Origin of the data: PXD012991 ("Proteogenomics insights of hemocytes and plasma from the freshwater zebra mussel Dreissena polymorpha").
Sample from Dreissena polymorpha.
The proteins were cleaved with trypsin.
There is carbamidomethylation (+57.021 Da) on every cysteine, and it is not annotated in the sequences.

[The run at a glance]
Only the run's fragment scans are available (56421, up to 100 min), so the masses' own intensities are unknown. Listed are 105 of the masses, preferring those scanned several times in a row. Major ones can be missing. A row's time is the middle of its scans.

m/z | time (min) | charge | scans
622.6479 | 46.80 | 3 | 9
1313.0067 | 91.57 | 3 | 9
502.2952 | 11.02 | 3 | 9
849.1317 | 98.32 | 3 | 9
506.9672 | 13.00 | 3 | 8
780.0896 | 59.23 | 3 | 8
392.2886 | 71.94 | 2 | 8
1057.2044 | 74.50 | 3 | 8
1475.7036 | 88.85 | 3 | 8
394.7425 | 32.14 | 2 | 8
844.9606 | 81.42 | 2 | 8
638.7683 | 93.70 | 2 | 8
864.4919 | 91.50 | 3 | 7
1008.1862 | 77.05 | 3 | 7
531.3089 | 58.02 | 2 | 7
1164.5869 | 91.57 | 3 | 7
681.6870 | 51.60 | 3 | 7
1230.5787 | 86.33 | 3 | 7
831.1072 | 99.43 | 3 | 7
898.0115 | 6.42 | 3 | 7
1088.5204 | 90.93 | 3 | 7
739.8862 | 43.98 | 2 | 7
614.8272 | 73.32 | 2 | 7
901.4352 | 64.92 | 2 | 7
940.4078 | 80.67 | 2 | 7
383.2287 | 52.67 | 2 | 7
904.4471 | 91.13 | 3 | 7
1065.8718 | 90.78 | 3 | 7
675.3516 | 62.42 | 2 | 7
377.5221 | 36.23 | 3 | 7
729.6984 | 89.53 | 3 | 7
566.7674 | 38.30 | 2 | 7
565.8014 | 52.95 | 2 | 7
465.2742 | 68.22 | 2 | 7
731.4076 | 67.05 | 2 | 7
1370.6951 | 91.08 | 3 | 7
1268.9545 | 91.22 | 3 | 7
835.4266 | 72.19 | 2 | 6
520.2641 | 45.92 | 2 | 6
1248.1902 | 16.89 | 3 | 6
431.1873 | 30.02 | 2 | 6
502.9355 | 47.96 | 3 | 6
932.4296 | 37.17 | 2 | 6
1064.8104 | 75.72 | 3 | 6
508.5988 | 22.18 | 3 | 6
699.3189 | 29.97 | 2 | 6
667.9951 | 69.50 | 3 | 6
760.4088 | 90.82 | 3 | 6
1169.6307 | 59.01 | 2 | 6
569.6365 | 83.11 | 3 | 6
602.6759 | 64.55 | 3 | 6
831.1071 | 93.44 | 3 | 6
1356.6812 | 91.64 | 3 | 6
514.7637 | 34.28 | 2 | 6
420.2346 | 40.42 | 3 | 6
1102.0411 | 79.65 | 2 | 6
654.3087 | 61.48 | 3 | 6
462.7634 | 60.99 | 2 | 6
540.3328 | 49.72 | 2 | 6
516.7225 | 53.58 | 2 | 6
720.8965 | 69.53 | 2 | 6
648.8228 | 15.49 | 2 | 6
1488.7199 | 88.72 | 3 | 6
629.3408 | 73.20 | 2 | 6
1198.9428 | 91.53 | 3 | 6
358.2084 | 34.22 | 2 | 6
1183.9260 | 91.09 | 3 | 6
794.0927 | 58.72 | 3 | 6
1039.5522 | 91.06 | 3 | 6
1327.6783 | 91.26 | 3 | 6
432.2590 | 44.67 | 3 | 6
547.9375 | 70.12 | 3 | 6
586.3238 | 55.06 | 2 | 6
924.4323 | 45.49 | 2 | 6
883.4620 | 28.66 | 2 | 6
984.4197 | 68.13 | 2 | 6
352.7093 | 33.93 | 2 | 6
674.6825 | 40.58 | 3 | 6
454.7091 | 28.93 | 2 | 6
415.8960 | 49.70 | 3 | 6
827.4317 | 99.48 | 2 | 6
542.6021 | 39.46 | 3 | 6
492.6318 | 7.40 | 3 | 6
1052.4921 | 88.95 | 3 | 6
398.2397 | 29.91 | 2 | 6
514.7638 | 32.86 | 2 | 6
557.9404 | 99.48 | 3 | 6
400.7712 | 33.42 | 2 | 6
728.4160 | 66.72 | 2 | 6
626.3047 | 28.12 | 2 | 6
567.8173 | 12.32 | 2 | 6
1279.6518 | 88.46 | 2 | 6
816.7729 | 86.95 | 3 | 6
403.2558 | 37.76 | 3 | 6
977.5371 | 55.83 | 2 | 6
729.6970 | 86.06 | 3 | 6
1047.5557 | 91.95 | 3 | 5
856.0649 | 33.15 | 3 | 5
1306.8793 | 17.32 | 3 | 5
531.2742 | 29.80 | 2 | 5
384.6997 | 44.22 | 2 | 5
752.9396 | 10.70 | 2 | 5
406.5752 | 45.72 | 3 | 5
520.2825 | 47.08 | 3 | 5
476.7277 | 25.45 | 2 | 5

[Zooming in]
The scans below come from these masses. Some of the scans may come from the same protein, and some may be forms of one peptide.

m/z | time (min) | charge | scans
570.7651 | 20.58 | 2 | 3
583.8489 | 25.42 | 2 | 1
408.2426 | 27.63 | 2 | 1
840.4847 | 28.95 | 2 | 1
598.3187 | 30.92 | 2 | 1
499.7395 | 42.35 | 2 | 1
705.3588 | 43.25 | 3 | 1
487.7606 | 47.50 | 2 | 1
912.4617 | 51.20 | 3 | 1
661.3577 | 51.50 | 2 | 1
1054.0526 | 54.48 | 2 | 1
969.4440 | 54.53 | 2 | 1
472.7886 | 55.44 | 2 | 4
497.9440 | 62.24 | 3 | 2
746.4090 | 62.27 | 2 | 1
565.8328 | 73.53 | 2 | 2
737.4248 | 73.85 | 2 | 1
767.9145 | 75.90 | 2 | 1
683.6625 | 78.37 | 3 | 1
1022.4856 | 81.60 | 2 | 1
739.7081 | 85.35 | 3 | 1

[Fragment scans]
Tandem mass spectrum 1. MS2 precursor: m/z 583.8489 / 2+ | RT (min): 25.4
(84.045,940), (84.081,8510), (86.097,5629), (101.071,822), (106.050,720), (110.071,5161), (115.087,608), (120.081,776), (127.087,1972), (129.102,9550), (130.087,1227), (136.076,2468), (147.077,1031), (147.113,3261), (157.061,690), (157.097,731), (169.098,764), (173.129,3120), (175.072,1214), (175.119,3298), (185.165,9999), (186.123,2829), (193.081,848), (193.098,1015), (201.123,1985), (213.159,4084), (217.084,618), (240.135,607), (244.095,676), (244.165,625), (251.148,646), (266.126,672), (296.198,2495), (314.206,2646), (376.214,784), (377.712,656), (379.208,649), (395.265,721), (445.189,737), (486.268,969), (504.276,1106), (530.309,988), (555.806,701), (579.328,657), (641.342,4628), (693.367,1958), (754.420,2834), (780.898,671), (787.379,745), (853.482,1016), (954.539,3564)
Call: VLTVIHQTQK (0.99)
From: Large ribosomal subunit protein uL29 (DPMN_111794, A0A9D4KEH4)
Annotated peaks:
185.165 a2
129.102 y1-H2O
84.081 imm K-NH3
86.097 imm L/I
110.071 imm H
641.342 y5
213.159 b2
954.539 y8
147.113 y1
173.129 internal TV-CO
754.420 y6
314.206 b3
296.198 b3-H2O
201.123 internal TV
130.087 y1-NH3
504.276 y4
853.482 y7
486.268 y4-H2O
84.045 imm Q-NH3
101.071 imm Q
376.214 y3
395.265 b4-H2O
266.126 internal HQ
377.712 y6 2+
379.208 internal IHQ
251.148 internal IH

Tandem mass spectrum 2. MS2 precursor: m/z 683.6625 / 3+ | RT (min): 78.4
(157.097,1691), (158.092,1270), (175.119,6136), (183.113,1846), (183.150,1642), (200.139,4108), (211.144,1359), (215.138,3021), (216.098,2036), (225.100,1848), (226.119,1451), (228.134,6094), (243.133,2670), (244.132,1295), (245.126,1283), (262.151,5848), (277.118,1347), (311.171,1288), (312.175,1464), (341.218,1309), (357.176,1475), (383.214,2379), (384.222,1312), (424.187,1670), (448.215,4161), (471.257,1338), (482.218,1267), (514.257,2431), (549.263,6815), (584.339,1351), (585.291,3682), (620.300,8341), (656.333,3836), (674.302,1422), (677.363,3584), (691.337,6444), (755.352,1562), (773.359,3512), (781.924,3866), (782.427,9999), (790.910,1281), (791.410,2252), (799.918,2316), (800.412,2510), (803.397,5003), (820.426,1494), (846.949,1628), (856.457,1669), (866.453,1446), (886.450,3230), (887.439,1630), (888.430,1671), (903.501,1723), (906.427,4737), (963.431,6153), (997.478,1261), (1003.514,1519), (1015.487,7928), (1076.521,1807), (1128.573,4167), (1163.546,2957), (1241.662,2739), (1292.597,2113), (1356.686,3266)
Call: GVLNIEMESLCFAAMAHR (0.99)
From: Nucleoside phosphorylase domain-containing protein (DPMN_077983, A0A9D3YPN7)
Annotated peaks:
963.431 y8
175.119 y1
803.397 y7
656.333 y6
585.291 y5
886.450 b8
1163.546 y10
514.257 y4
383.214 y3
1292.597 y11
1076.521 y9
157.097 b2
357.176 internal NIE
312.175 y2
384.222 b4
341.218 internal LNI
158.092 y1-NH3
482.218 y8 2+

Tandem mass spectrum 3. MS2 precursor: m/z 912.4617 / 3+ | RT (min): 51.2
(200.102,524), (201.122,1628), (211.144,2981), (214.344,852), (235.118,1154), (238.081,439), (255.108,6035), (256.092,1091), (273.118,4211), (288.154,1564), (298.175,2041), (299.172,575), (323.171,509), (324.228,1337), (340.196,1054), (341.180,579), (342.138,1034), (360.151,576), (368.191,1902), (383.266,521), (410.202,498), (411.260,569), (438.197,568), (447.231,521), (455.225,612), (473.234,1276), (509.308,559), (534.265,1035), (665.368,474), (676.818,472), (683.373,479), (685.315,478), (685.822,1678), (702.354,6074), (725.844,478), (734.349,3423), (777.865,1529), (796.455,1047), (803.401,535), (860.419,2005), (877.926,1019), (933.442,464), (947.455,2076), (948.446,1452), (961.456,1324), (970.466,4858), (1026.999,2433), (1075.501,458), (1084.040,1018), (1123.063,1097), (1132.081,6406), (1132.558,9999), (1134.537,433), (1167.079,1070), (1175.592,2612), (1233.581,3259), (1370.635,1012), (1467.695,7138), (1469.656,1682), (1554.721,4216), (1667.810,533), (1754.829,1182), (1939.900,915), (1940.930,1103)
Call: GQSISPLIGQSISPHTGQSGTPASSQGR (0.99)
From: Uncharacterized protein (DPMN_011343, A0A9D4S2E2)
Annotated peaks:
1467.695 y15
1132.081 y23 2+
702.354 y7
255.108 b3-H2O
970.466 y20 2+
1554.721 y16
273.118 b3
734.349 y15 2+
1233.581 y13
211.144 internal PL
1175.592 y24 2+
1026.999 y21 2+
947.455 y10
298.175 internal ISP
860.419 y9
368.191 b4-H2O
685.822 y14 2+
201.122 internal SI
288.154 internal SIS
777.865 y16 2+
324.228 internal PLI
961.456 y20-H2O 2+
473.234 b5
1754.829 y18
235.118 internal PH
1123.063 y23-H2O 2+
256.092 b3-NH3
1167.079 y24-NH3 2+
796.455 b8
534.265 y5
877.926 y18 2+
1370.635 y14
1939.900 y20
455.225 b5-H2O
360.151 internal SSQG
299.172 internal IGQ
411.260 internal ISPL
509.308 internal PLIGQ
803.401 y8
1667.810 y17
447.231 y4
683.373 b7
725.844 y15-NH3 2+
665.368 b7-H2O
676.818 y14-H2O 2+
933.442 y19-NH3 2+
1075.501 y11

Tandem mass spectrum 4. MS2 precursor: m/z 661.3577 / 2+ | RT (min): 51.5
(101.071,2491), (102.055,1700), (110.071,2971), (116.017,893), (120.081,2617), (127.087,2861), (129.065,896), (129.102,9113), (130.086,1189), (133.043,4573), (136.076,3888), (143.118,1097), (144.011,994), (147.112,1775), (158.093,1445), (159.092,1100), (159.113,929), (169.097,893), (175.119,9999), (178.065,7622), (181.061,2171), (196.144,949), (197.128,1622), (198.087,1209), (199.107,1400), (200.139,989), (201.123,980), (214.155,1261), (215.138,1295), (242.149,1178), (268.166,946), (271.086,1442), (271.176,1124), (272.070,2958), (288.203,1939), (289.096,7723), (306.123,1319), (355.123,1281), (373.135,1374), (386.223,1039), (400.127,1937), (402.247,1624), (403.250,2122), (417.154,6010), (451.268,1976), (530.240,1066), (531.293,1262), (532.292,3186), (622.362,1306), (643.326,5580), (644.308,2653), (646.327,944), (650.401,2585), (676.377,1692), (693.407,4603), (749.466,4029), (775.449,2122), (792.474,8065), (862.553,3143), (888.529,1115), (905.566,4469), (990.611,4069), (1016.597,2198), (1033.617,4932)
Call: CQQIVAK[+43.0058]YIR (0.90)
From: Nucleoside phosphorylase domain-containing protein (DPMN_077983, A0A9D3YPN7)
Annotated peaks:
175.119 y1
792.474 y6
289.096 b2
417.154 b3
1033.617 y8
693.407 y5
133.043 a1
905.566 y7
136.076 imm Y
272.070 b2-NH3
101.071 imm Q
1016.597 y8-NH3
775.449 y6-NH3
451.268 y3
288.203 y2
400.127 b3-NH3
676.377 y5-NH3
158.093 y1-NH3
271.086 b2-H2O
622.362 y4
214.155 internal QI-CO
242.149 internal QI
271.176 y2-NH3
888.529 y7-NH3
530.240 b4

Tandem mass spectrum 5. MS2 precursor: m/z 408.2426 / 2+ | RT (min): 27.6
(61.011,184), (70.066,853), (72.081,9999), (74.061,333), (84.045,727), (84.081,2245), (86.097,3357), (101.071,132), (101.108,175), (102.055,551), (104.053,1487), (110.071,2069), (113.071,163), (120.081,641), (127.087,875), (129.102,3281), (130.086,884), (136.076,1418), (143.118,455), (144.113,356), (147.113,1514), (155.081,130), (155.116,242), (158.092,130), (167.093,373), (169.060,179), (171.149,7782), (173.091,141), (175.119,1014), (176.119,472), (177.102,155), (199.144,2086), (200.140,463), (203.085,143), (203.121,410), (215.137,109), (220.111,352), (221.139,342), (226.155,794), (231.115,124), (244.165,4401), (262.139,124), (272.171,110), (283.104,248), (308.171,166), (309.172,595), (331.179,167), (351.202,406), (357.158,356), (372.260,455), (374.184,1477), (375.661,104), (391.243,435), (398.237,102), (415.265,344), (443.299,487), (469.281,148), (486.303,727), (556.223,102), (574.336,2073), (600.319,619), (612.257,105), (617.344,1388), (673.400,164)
Call: KSNNKPK (0.65)
From: Little elongation complex subunit 2 C-terminal domain-containing protein (DPMN_191337, A0A9D3XZ46), if the peptide is right
Annotated peaks:
244.165 y2
129.102 y1-H2O
84.081 imm K-NH3
147.113 y1
130.086 y1-NH3
70.066 imm P
226.155 y2-H2O
486.303 y4
372.260 y3
101.108 a1
469.281 y4-NH3

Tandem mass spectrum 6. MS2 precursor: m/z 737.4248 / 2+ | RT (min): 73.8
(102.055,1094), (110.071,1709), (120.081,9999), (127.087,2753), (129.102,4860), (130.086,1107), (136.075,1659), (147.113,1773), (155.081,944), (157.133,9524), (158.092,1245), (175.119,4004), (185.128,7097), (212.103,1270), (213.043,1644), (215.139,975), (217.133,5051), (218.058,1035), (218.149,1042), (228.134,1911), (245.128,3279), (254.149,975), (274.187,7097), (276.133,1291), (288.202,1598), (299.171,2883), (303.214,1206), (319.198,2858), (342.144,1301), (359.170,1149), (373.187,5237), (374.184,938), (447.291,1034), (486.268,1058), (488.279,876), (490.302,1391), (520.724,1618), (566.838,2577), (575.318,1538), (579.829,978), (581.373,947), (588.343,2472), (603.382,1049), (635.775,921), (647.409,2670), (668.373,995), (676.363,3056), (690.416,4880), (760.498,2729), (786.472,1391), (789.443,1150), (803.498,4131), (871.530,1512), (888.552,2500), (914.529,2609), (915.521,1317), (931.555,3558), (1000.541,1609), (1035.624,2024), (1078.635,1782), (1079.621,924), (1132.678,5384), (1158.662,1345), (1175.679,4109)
Call: ALNPFQLSLK[+43.0058]TAK (0.90)
From: Large ribosomal subunit protein uL29 (DPMN_111794, A0A9D4KEH4)
Annotated peaks:
120.081 imm F
157.133 a2
185.128 b2
373.187 internal PFQ
217.133 internal PF-CO
690.416 y6
129.102 y1-H2O
803.498 y7
1175.679 y10
931.555 y8
245.128 internal PF
299.171 b3
319.198 y3
914.529 y8-NH3
588.343 y10 2+
228.134 internal LN
1078.635 y9
147.113 y1
490.302 y4
786.472 y7-NH3
1158.662 y10-NH3
276.133 internal FQ
212.103 internal NP
359.170 internal NPF
130.086 y1-NH3
486.268 internal PFQL
603.382 y5
218.149 y2
579.829 y10-NH3 2+

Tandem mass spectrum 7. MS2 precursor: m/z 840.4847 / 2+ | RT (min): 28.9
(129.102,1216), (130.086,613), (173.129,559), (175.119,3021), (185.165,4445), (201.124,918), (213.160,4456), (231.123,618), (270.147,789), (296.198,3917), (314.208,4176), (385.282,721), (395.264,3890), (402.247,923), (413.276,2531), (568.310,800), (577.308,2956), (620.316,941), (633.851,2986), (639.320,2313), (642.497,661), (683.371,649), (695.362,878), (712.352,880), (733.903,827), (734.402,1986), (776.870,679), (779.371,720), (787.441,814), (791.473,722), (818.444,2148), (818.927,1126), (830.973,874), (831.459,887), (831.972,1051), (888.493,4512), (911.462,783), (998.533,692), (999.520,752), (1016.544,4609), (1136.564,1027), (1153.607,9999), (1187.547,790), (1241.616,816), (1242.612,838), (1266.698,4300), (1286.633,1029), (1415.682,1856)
Call: VLTVIHQTQKENLR at M+1 (0.99)
From: Large ribosomal subunit protein uL29 (DPMN_111794, A0A9D4KEH4)
Annotated peaks:
1153.607 y9
1016.544 y8
888.493 y7
213.160 b2
185.165 a2
1266.698 y10
314.208 b3
296.198 b3-H2O
395.264 b4-H2O
175.119 y1
633.851 y10 2+
577.308 y9 2+
413.276 b4
734.402 y12 2+ 13C
1136.564 y9-NH3
402.247 y3
201.124 internal TV
831.459 precursor-NH3 2+
830.973 precursor-H2O 2+
733.903 y12 2+
787.441 y6
568.310 y9-H2O 2+
999.520 y8-NH3
791.473 b7
385.282 a4
998.533 y8-H2O
173.129 internal TV-CO

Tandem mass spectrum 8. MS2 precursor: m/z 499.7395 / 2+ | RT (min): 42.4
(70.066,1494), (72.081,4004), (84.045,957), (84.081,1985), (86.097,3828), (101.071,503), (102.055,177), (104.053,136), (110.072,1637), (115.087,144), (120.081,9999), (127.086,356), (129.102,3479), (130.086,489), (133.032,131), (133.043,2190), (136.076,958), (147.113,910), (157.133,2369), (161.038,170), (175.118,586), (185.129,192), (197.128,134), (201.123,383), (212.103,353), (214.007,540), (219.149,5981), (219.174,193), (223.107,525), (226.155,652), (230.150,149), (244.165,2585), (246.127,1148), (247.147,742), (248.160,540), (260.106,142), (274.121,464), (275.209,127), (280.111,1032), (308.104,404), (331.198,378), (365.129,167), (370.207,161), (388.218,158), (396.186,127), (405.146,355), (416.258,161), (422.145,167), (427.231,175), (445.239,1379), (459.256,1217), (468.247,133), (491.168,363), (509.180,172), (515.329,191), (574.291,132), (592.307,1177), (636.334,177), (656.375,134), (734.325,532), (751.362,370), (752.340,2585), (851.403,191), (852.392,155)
Call: FVCFGGSPK (0.90)
From: Nucleoside phosphorylase domain-containing protein (DPMN_077983, A0A9D3YPN7)
Annotated peaks:
120.081 imm F
219.149 a2
72.081 imm V
129.102 y1-H2O
244.165 y2
752.340 y7
133.043 imm C(cam)
84.081 imm K-NH3
70.066 imm P
445.239 y5
592.307 y6
280.111 internal CF-CO
147.113 y1
247.147 b2
226.155 y2-H2O
734.325 y7-H2O
130.086 y1-NH3
308.104 internal CF
331.198 y3
851.403 y8
427.231 y5-H2O
365.129 internal CFG
370.207 y4-H2O
388.218 y4
260.106 internal VC
574.291 y6-H2O

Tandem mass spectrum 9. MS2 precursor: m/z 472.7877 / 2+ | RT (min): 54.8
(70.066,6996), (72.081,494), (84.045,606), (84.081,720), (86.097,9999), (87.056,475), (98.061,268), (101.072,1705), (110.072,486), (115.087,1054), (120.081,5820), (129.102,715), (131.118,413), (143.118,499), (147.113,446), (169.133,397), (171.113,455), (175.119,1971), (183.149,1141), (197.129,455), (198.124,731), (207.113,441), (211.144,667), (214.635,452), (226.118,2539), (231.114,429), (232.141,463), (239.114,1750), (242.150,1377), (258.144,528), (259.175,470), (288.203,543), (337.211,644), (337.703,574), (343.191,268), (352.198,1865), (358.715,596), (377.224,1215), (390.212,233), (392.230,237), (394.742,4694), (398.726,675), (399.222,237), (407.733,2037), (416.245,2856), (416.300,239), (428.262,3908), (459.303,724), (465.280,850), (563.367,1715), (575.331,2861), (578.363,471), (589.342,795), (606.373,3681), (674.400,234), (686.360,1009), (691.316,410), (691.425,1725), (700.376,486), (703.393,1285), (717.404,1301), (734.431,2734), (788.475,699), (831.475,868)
Call: not identified

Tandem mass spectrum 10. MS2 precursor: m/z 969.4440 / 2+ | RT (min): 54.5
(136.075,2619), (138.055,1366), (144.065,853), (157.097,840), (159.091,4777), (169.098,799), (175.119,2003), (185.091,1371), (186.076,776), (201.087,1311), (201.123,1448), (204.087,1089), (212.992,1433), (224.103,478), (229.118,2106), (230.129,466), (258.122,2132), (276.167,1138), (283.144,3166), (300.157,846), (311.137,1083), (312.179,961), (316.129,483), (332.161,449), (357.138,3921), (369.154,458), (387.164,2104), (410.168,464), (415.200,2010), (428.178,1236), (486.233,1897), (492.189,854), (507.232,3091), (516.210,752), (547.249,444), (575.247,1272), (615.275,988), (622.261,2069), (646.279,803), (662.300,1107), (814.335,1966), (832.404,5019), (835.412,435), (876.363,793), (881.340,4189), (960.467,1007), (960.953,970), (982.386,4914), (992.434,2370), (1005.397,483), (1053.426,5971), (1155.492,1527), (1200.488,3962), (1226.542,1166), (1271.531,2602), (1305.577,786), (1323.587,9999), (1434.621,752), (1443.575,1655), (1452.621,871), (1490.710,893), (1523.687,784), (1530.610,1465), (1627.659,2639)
Call: VEWAEPAYCPSAEETAK (0.90)
From: RRM domain-containing protein (DPMN_181080, A0A9D4DDS2)
Annotated peaks:
1323.587 y12
832.404 y8
159.091 imm W
136.075 imm Y
992.434 y9
229.118 b2
387.164 internal EWA
415.200 b3
486.233 b4
1155.492 y10
201.123 a2
1226.542 y11
662.300 y12 2+
615.275 b5
1452.621 y13
492.189 internal PAYC
1305.577 y12-H2O
1523.687 y14
516.210 internal EWAE
1434.621 y13-H2O
369.154 internal EWA-H2O
332.161 internal PAY

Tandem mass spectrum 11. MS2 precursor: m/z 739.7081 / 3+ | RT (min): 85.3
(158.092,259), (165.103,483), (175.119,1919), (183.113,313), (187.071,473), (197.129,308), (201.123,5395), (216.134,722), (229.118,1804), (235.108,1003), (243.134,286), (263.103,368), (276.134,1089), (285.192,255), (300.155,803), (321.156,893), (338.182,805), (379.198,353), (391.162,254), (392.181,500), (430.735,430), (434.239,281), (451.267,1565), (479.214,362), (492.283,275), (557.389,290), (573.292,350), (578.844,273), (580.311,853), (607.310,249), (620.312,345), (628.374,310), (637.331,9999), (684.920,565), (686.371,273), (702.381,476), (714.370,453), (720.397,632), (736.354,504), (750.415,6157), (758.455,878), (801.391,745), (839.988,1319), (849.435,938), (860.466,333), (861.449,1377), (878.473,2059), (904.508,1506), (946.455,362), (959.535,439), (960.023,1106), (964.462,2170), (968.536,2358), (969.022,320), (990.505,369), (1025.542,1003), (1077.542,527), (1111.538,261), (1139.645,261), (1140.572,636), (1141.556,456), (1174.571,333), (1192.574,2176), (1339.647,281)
Call: DLYSKLEDLDFQIGELYR (0.99)
From: Cytosolic purine 5'-nucleotidase (DPMN_164379, A0A9D4IW24)
Annotated peaks:
637.331 y5
750.415 y6
201.123 a2
1192.574 b10
964.462 b8
878.473 y7
175.119 y1
229.118 b2
451.267 y3
861.449 y7-NH3
276.134 internal FQ
1025.542 y8
235.108 internal DF-CO
849.435 b7
321.156 y2-NH3
580.311 y4
338.182 y2
300.155 internal IGE
216.134 internal SK
1140.572 y9
720.397 b6
1077.542 b9
392.181 b3
702.381 b6-H2O
187.071 internal GE
430.735 y7-H2O 2+
263.103 internal DF
946.455 b8-H2O
479.214 b4
379.198 internal YSK
1174.571 b10-H2O
860.466 y7-H2O
243.134 internal LE
434.239 y3-NH3
1339.647 b11
492.283 internal LYSK
158.092 y1-NH3
391.162 internal DFQ
607.310 b5

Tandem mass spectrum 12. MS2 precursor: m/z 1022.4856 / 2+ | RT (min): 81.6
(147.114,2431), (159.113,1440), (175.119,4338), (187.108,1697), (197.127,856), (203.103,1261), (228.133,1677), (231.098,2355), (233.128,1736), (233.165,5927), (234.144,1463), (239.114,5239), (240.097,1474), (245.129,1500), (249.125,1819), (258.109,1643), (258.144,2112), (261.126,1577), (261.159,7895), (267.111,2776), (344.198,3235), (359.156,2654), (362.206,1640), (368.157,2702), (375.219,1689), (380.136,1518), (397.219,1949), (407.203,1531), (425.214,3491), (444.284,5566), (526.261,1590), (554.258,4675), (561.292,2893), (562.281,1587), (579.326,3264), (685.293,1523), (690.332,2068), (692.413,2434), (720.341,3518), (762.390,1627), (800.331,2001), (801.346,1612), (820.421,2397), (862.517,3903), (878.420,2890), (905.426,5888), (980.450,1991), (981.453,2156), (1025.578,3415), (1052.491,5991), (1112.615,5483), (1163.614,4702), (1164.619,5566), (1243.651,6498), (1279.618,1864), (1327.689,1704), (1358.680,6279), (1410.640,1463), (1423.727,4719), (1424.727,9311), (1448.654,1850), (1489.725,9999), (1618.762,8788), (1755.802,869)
Call: SVTHEMDMSYGILGSLFR at M+1 (0.99)
From: Cytosolic purine 5'-nucleotidase (DPMN_164379, A0A9D4IW24)
Annotated peaks:
1489.725 y13
1618.762 y14
1243.651 y11
1358.680 y12
1112.615 y10
554.258 b5
175.119 y1
862.517 y8
425.214 b4
1025.578 y9
579.326 y5
878.420 y15 2+
368.157 internal THE
692.413 y6
258.144 internal LGS
800.331 b7
397.219 a4
187.108 b2
526.261 a5
407.203 b4-H2O
685.293 b6
159.113 a2
1755.802 y15

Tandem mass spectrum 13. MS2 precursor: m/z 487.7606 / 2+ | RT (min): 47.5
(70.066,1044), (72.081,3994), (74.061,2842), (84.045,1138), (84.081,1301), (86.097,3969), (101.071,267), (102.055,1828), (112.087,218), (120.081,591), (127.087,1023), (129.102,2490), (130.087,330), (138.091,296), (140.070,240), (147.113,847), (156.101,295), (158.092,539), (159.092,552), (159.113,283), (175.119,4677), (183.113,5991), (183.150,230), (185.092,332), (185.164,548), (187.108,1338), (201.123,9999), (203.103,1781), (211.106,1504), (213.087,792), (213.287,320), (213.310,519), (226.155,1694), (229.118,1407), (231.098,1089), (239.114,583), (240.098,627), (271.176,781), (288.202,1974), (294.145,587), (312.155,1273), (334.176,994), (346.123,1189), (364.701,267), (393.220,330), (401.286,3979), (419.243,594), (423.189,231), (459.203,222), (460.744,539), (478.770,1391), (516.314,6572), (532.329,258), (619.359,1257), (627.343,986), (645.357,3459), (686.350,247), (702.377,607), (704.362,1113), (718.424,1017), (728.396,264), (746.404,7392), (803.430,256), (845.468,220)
Call: EVTEDLLR (0.99)
From: RRM domain-containing protein (DPMN_181080, A0A9D4DDS2)
Annotated peaks:
201.123 a2
746.404 y6
516.314 y4
175.119 y1
72.081 imm V
401.286 y3
86.097 imm L/I
645.357 y5
74.061 imm T
288.202 y2
102.055 a1
203.103 internal TE-CO
211.106 b2-H2O
229.118 b2
312.155 b3-H2O
346.123 internal TED
84.045 imm E-H2O
231.098 internal TE
627.343 y5-H2O
213.087 internal TE-H2O
271.176 y2-NH3
158.092 y1-NH3
364.701 y6-H2O 2+
728.396 y6-H2O
845.468 y7
112.087 imm R-NH3
Likely interfering peptide: QQVSLMIR (2+), giving y3 419.243, y4 532.329, y5 619.359, y6 718.424

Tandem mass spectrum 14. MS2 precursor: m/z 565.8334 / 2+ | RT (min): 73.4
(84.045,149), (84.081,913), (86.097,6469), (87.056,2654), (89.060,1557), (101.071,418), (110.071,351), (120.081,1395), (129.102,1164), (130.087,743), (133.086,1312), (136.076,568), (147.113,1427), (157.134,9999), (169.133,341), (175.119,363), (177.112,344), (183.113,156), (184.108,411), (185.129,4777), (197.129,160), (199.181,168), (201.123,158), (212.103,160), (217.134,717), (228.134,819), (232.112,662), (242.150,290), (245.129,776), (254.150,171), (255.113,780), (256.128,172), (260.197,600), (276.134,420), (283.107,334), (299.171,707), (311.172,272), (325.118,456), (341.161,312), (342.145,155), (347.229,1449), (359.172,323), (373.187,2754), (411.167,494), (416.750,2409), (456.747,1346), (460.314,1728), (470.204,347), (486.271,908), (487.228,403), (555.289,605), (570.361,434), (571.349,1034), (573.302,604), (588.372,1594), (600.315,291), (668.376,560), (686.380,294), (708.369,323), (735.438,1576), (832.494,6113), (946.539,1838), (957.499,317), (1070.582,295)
Compared with scan 6, this peptide measures about 343.18 Da lighter. The peaks in common include scan 6's b2, b3 and y1. Moved by the same mass: scan 6's y5 to 260.197 (y2 here), y6 to 347.229 (y3 here), y7 to 460.314 (y4 here), y8 to 588.372 (y5 here), y9 to 735.438 (y6 here).
Call: ALNPFQLSLK (0.99)
From: Large ribosomal subunit protein uL29 (DPMN_111794, A0A9D4KEH4)
Annotated peaks:
157.134 a2
86.097 imm L/I
832.494 y7
185.129 b2
373.187 internal PFQ
87.056 imm N
416.750 y7 2+
946.539 y8
460.314 y4
588.372 y5
735.438 y6
347.229 y3
147.113 y1
120.081 imm F
129.102 y1-H2O
571.349 y5-NH3
84.081 imm K-NH3
486.271 internal PFQL
228.134 internal LN
245.129 internal PF
130.087 y1-NH3
217.134 internal PF-CO
299.171 b3
573.302 internal PFQLS
260.197 y2
570.361 y5-H2O
276.134 internal FQ
101.071 imm Q
184.108 internal NP-CO
487.228 internal NPFQ
359.172 internal NPF
242.150 internal QL
212.103 internal NP
201.123 internal LS
183.113 internal LS-H2O
84.045 imm Q-NH3

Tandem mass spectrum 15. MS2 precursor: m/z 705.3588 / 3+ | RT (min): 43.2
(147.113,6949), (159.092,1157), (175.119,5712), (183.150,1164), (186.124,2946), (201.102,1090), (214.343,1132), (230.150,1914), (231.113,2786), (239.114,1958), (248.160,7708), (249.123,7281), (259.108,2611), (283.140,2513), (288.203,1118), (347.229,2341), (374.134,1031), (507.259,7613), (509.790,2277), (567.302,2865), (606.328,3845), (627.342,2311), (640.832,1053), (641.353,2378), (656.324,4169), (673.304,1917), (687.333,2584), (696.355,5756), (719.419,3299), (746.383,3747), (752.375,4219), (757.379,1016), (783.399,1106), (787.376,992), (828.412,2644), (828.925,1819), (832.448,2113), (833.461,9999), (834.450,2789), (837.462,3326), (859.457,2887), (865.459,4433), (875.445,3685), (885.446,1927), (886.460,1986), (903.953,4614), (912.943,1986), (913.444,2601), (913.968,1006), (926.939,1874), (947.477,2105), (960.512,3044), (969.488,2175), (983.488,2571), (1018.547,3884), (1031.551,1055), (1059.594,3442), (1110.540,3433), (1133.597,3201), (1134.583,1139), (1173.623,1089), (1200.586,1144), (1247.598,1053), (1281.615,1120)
Call: VRDYAFIHYDERESALK at M+2 (0.90)
From: RRM domain-containing protein (DPMN_181080, A0A9D4DDS2)
Annotated peaks:
147.113 y1
865.459 b7
752.375 b6
1110.540 y9
837.462 a7
983.488 b16 2+
832.448 y7
947.477 y8
926.939 b15 2+
1247.598 y10

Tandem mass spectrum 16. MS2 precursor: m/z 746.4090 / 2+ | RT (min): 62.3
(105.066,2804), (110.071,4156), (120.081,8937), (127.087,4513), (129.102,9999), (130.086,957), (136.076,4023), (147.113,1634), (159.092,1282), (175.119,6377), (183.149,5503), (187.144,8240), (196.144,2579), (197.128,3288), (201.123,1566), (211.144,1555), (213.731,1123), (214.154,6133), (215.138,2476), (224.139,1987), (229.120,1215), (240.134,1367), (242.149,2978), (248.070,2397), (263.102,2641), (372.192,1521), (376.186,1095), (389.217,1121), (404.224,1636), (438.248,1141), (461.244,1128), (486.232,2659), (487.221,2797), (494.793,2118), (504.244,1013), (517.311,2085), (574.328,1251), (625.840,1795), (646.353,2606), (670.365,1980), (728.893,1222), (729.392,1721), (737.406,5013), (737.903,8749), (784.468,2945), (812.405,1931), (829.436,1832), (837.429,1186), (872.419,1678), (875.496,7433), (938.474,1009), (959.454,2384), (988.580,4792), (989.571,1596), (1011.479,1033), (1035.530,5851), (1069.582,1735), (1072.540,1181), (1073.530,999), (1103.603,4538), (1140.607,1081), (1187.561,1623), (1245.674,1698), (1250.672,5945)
Call: QLFDLKTELGTAR (0.99)
From: Large ribosomal subunit protein uL29 (DPMN_111794, A0A9D4KEH4)
Annotated peaks:
120.081 imm F
737.903 precursor-NH3 2+
875.496 y8
175.119 y1
214.154 a2
1250.672 y11
737.406 precursor-H2O 2+
988.580 y9
1103.603 y10
242.149 b2
487.221 b4-NH3
486.232 b4-H2O
263.102 internal FD
646.353 y6
494.793 y9 2+
517.311 y5
224.139 b2-H2O
829.436 b7-NH3
625.840 y11 2+
729.392 y7-H2O
404.224 y4
201.123 internal DL-CO
372.192 b3-NH3
229.120 internal DL
438.248 y8 2+
389.217 b3
376.186 internal LFD
504.244 b4

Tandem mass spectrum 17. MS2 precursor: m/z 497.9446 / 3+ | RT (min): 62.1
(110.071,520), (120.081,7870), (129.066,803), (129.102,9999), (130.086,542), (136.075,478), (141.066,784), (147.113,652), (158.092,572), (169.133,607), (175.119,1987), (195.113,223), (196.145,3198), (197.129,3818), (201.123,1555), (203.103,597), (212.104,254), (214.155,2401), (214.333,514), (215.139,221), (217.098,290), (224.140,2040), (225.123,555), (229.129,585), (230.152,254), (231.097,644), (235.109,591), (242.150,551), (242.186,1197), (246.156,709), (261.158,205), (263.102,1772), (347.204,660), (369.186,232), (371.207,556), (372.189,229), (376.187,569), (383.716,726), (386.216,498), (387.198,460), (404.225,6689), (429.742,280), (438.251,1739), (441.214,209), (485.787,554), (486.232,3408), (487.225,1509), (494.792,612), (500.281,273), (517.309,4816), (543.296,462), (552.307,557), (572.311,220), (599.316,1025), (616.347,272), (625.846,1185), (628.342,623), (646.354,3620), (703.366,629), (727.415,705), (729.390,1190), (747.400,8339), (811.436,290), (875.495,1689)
Same neutral mass as scan 16, at another charge and at about the same time. Shared peaks include scan 16's y1, y4, y5, y6, y8, y8 2+, y9 2+ and y11 2+.
Call: QLFDLKTELGTAR (0.99)
From: Large ribosomal subunit protein uL29 (DPMN_111794, A0A9D4KEH4)
Annotated peaks:
747.400 y7
120.081 imm F
404.225 y4
517.309 y5
646.354 y6
486.232 b4-H2O
214.155 a2
224.140 b2-H2O
175.119 y1
263.102 internal FD
438.251 y8 2+
875.495 y8
242.186 internal LK
729.390 y7-H2O
625.846 y11 2+
599.316 b5-H2O
246.156 y2
727.415 b6-H2O
347.204 y3
231.097 internal TE
628.342 y6-H2O
494.792 y9 2+
203.103 internal TE-CO
235.109 internal FD-CO
229.129 y2-NH3
158.092 y1-NH3
376.187 internal LFD
552.307 y10 2+
371.207 b3-H2O
225.123 b2-NH3
485.787 y9-H2O 2+
242.150 b2
386.216 y4-H2O
387.198 y4-NH3
429.742 y8-NH3 2+
500.281 y5-NH3
230.152 internal KT
372.189 b3-NH3
261.158 internal LF

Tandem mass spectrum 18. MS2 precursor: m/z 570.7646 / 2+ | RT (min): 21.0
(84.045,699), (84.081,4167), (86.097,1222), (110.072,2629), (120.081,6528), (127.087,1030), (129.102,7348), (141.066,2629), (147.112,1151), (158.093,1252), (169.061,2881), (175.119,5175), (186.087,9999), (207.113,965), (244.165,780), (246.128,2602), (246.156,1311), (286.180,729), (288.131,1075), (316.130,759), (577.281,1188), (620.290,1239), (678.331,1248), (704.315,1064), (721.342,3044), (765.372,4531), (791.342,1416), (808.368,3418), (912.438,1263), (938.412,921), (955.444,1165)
Call: ANFSTCNK[+43.0058]R (0.85)
From: RRM domain-containing protein (DPMN_181080, A0A9D4DDS2)
Annotated peaks:
186.087 b2
120.081 imm F
175.119 y1
808.368 y6
721.342 y5
169.061 b2-NH3
791.342 y6-NH3
158.093 a2
620.290 y4
955.444 y7
704.315 y5-NH3
938.412 y7-NH3
316.130 b3-NH3

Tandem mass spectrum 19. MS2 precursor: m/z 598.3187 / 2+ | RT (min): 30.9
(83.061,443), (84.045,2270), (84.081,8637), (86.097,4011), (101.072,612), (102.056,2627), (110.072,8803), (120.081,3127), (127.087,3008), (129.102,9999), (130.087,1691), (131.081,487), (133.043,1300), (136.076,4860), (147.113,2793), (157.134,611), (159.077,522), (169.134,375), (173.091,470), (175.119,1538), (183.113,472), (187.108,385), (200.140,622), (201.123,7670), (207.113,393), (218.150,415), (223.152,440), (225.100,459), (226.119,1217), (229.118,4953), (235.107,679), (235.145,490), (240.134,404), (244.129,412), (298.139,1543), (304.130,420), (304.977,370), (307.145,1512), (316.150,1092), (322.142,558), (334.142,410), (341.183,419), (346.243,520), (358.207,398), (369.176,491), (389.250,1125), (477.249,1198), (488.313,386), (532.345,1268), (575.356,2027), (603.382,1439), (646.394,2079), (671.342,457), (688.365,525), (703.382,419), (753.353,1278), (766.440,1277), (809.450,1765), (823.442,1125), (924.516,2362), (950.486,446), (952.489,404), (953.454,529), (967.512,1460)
Call: VESAYASVK[+43.0058]AK (0.90)
From: Tumor protein D54 (DPMN_069809, A0A9D3Z1V7)
Annotated peaks:
129.102 y1-H2O
84.081 imm K-NH3
201.123 a2
229.118 b2
136.076 imm Y
147.113 y1
102.056 imm E
84.045 imm E-H2O
575.356 y5
809.450 y7
130.087 y1-NH3
298.139 b3-H2O
967.512 y9
389.250 y3
316.150 b3
200.140 y2-H2O
322.142 internal SAY
369.176 b4-H2O
950.486 y9-NH3
304.130 internal SAY-H2O
218.150 y2
358.207 internal SVK[+43.0058]
488.313 y4

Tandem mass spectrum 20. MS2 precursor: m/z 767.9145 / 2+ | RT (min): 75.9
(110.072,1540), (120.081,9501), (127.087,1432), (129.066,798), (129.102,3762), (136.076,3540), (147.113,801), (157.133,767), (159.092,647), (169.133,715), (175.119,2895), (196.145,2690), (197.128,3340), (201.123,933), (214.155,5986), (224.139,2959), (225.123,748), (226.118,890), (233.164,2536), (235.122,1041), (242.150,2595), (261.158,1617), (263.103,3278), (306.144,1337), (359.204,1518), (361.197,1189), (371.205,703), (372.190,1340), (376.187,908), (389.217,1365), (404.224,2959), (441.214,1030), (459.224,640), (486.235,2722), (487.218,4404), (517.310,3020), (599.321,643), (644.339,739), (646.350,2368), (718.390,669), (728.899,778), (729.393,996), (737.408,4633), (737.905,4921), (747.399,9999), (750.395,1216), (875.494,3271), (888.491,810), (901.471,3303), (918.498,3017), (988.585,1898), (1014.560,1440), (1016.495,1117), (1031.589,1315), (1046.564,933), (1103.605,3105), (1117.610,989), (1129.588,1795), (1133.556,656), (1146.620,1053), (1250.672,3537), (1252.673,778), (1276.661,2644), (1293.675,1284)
Compared with scan 17, the neutral mass is about 43.00 Da heavier. Recurring here: scan 17's b2, y1, y4, y5, y6 and y7. Moved by the same mass: that scan's y8 to 918.498.
Call: QLFDLK[+43.0058]TELGTAR (0.90)
From: Large ribosomal subunit protein uL29 (DPMN_111794, A0A9D4KEH4)
Annotated peaks:
747.399 y7
120.081 imm F
214.155 a2
487.218 b4-NH3
901.471 y8-NH3
263.103 internal FD
517.310 y5
918.498 y8
224.139 b2-H2O
404.224 y4
175.119 y1
486.235 b4-H2O
1276.661 y11-NH3
242.150 b2
233.164 internal LF-CO
646.350 y6
1129.588 y10-NH3
261.158 internal LF
1014.560 y9-NH3
389.217 b3
372.190 b3-NH3
1031.589 y9
1293.675 y11
1146.620 y10
729.393 y7-H2O
376.187 internal LFD
225.123 b2-NH3
371.205 b3-H2O
599.321 b5-H2O

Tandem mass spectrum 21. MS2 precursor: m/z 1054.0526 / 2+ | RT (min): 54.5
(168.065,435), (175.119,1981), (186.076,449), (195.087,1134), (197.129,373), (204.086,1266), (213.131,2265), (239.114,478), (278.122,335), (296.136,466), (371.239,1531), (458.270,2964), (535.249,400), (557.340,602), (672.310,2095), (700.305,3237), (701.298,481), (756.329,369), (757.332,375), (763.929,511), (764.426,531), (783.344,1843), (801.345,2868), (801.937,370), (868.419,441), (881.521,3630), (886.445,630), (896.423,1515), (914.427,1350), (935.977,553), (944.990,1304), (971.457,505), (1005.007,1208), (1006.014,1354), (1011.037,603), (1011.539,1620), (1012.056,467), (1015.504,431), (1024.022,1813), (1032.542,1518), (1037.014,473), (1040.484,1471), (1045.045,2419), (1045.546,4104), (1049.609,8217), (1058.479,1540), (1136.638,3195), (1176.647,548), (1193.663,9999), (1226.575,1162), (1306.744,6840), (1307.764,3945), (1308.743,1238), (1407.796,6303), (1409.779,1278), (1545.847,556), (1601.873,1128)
Call: AFTGEGHTLGSPAPNLVSPVR (0.99)
From: Uncharacterized protein (DPMN_011343, A0A9D4S2E2)
Annotated peaks:
1193.663 y12
1049.609 y10
1306.744 y13
1407.796 y14
1045.546 precursor-NH3 2+
881.521 y8
700.305 b7
1136.638 y11
458.270 y4
801.345 b8
1045.045 precursor-H2O 2+
672.310 a7
175.119 y1
783.344 b8-H2O
1058.479 b11
371.239 y3
896.423 b9-H2O
1040.484 b11-H2O
914.427 b9
944.990 y19 2+
1226.575 b13
195.087 internal GH
1601.873 y16
886.445 a9
557.340 y5
1176.647 y12-NH3
764.426 y15-H2O 2+ 13C
763.929 y15-H2O 2+
971.457 b10
239.114 internal HT
296.136 internal GHT
197.129 internal PV
278.122 internal GHT-H2O

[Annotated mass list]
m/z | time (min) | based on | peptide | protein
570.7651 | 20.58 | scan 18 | ANFSTCNK[+43.0058]R | RRM domain-containing protein (A0A9D4DDS2)
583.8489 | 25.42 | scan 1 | VLTVIHQTQK | Large ribosomal subunit protein uL29 (A0A9D4KEH4)
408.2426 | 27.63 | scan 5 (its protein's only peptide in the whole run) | KSNNKPK (uncertain) | Little elongation complex subunit 2 C-terminal domain-containing protein (A0A9D3XZ46), if the peptide is right (rests on one peptide)
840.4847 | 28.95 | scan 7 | VLTVIHQTQKENLR at M+1 | Large ribosomal subunit protein uL29 (A0A9D4KEH4)
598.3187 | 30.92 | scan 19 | VESAYASVK[+43.0058]AK | Tumor protein D54 (A0A9D3Z1V7)
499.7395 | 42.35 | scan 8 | FVCFGGSPK | Nucleoside phosphorylase domain-containing protein (A0A9D3YPN7)
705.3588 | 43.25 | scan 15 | VRDYAFIHYDERESALK at M+2 | RRM domain-containing protein (A0A9D4DDS2)
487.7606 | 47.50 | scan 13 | EVTEDLLR | RRM domain-containing protein (A0A9D4DDS2)
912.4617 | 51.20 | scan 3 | GQSISPLIGQSISPHTGQSGTPASSQGR | Uncharacterized protein (A0A9D4S2E2)
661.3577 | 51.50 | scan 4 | CQQIVAK[+43.0058]YIR | Nucleoside phosphorylase domain-containing protein (A0A9D3YPN7)
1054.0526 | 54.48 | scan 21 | AFTGEGHTLGSPAPNLVSPVR | Uncharacterized protein (A0A9D4S2E2)
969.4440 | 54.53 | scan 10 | VEWAEPAYCPSAEETAK | RRM domain-containing protein (A0A9D4DDS2)
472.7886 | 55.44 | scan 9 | unlabelled | -
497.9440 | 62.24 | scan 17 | QLFDLKTELGTAR | Large ribosomal subunit protein uL29 (A0A9D4KEH4)
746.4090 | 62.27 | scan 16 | QLFDLKTELGTAR | Large ribosomal subunit protein uL29 (A0A9D4KEH4)
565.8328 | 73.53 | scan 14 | ALNPFQLSLK | Large ribosomal subunit protein uL29 (A0A9D4KEH4)
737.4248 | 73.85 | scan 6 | ALNPFQLSLK[+43.0058]TAK | Large ribosomal subunit protein uL29 (A0A9D4KEH4)
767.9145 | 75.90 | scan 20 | QLFDLK[+43.0058]TELGTAR | Large ribosomal subunit protein uL29 (A0A9D4KEH4)
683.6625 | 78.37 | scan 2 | GVLNIEMESLCFAAMAHR | Nucleoside phosphorylase domain-containing protein (A0A9D3YPN7)
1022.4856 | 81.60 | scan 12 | SVTHEMDMSYGILGSLFR at M+1 | Cytosolic purine 5'-nucleotidase (A0A9D4IW24)
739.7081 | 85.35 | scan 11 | DLYSKLEDLDFQIGELYR | Cytosolic purine 5'-nucleotidase (A0A9D4IW24)

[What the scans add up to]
- Scans 1, 6, 7, 14, 16, 17 and 20: 5 peptides of Large ribosomal subunit protein uL29 (DPMN_111794, A0A9D4KEH4). These scans cover residues 22-34, 59-72 and 96-108 of its 125 residues.
- Scans 2, 4 and 8: 3 peptides of Nucleoside phosphorylase domain-containing protein (DPMN_077983, A0A9D3YPN7). These scans cover residues 67-75, 256-273 and 308-317 of its 323 residues.
- Scans 3 and 21: 2 peptides of Uncharacterized protein (DPMN_011343, A0A9D4S2E2). These scans cover residues 71-98 and 292-312 of its 408 residues.
- Scans 10, 13, 15 and 18: 4 peptides of RRM domain-containing protein (DPMN_181080, A0A9D4DDS2). These scans cover residues 266-274, 354-370, 382-389 and 404-420 of its 484 residues.
- Scans 11 and 12: 2 peptides of Cytosolic purine 5'-nucleotidase (DPMN_164379, A0A9D4IW24). These scans cover residues 256-273 and 294-311 of its 434 residues.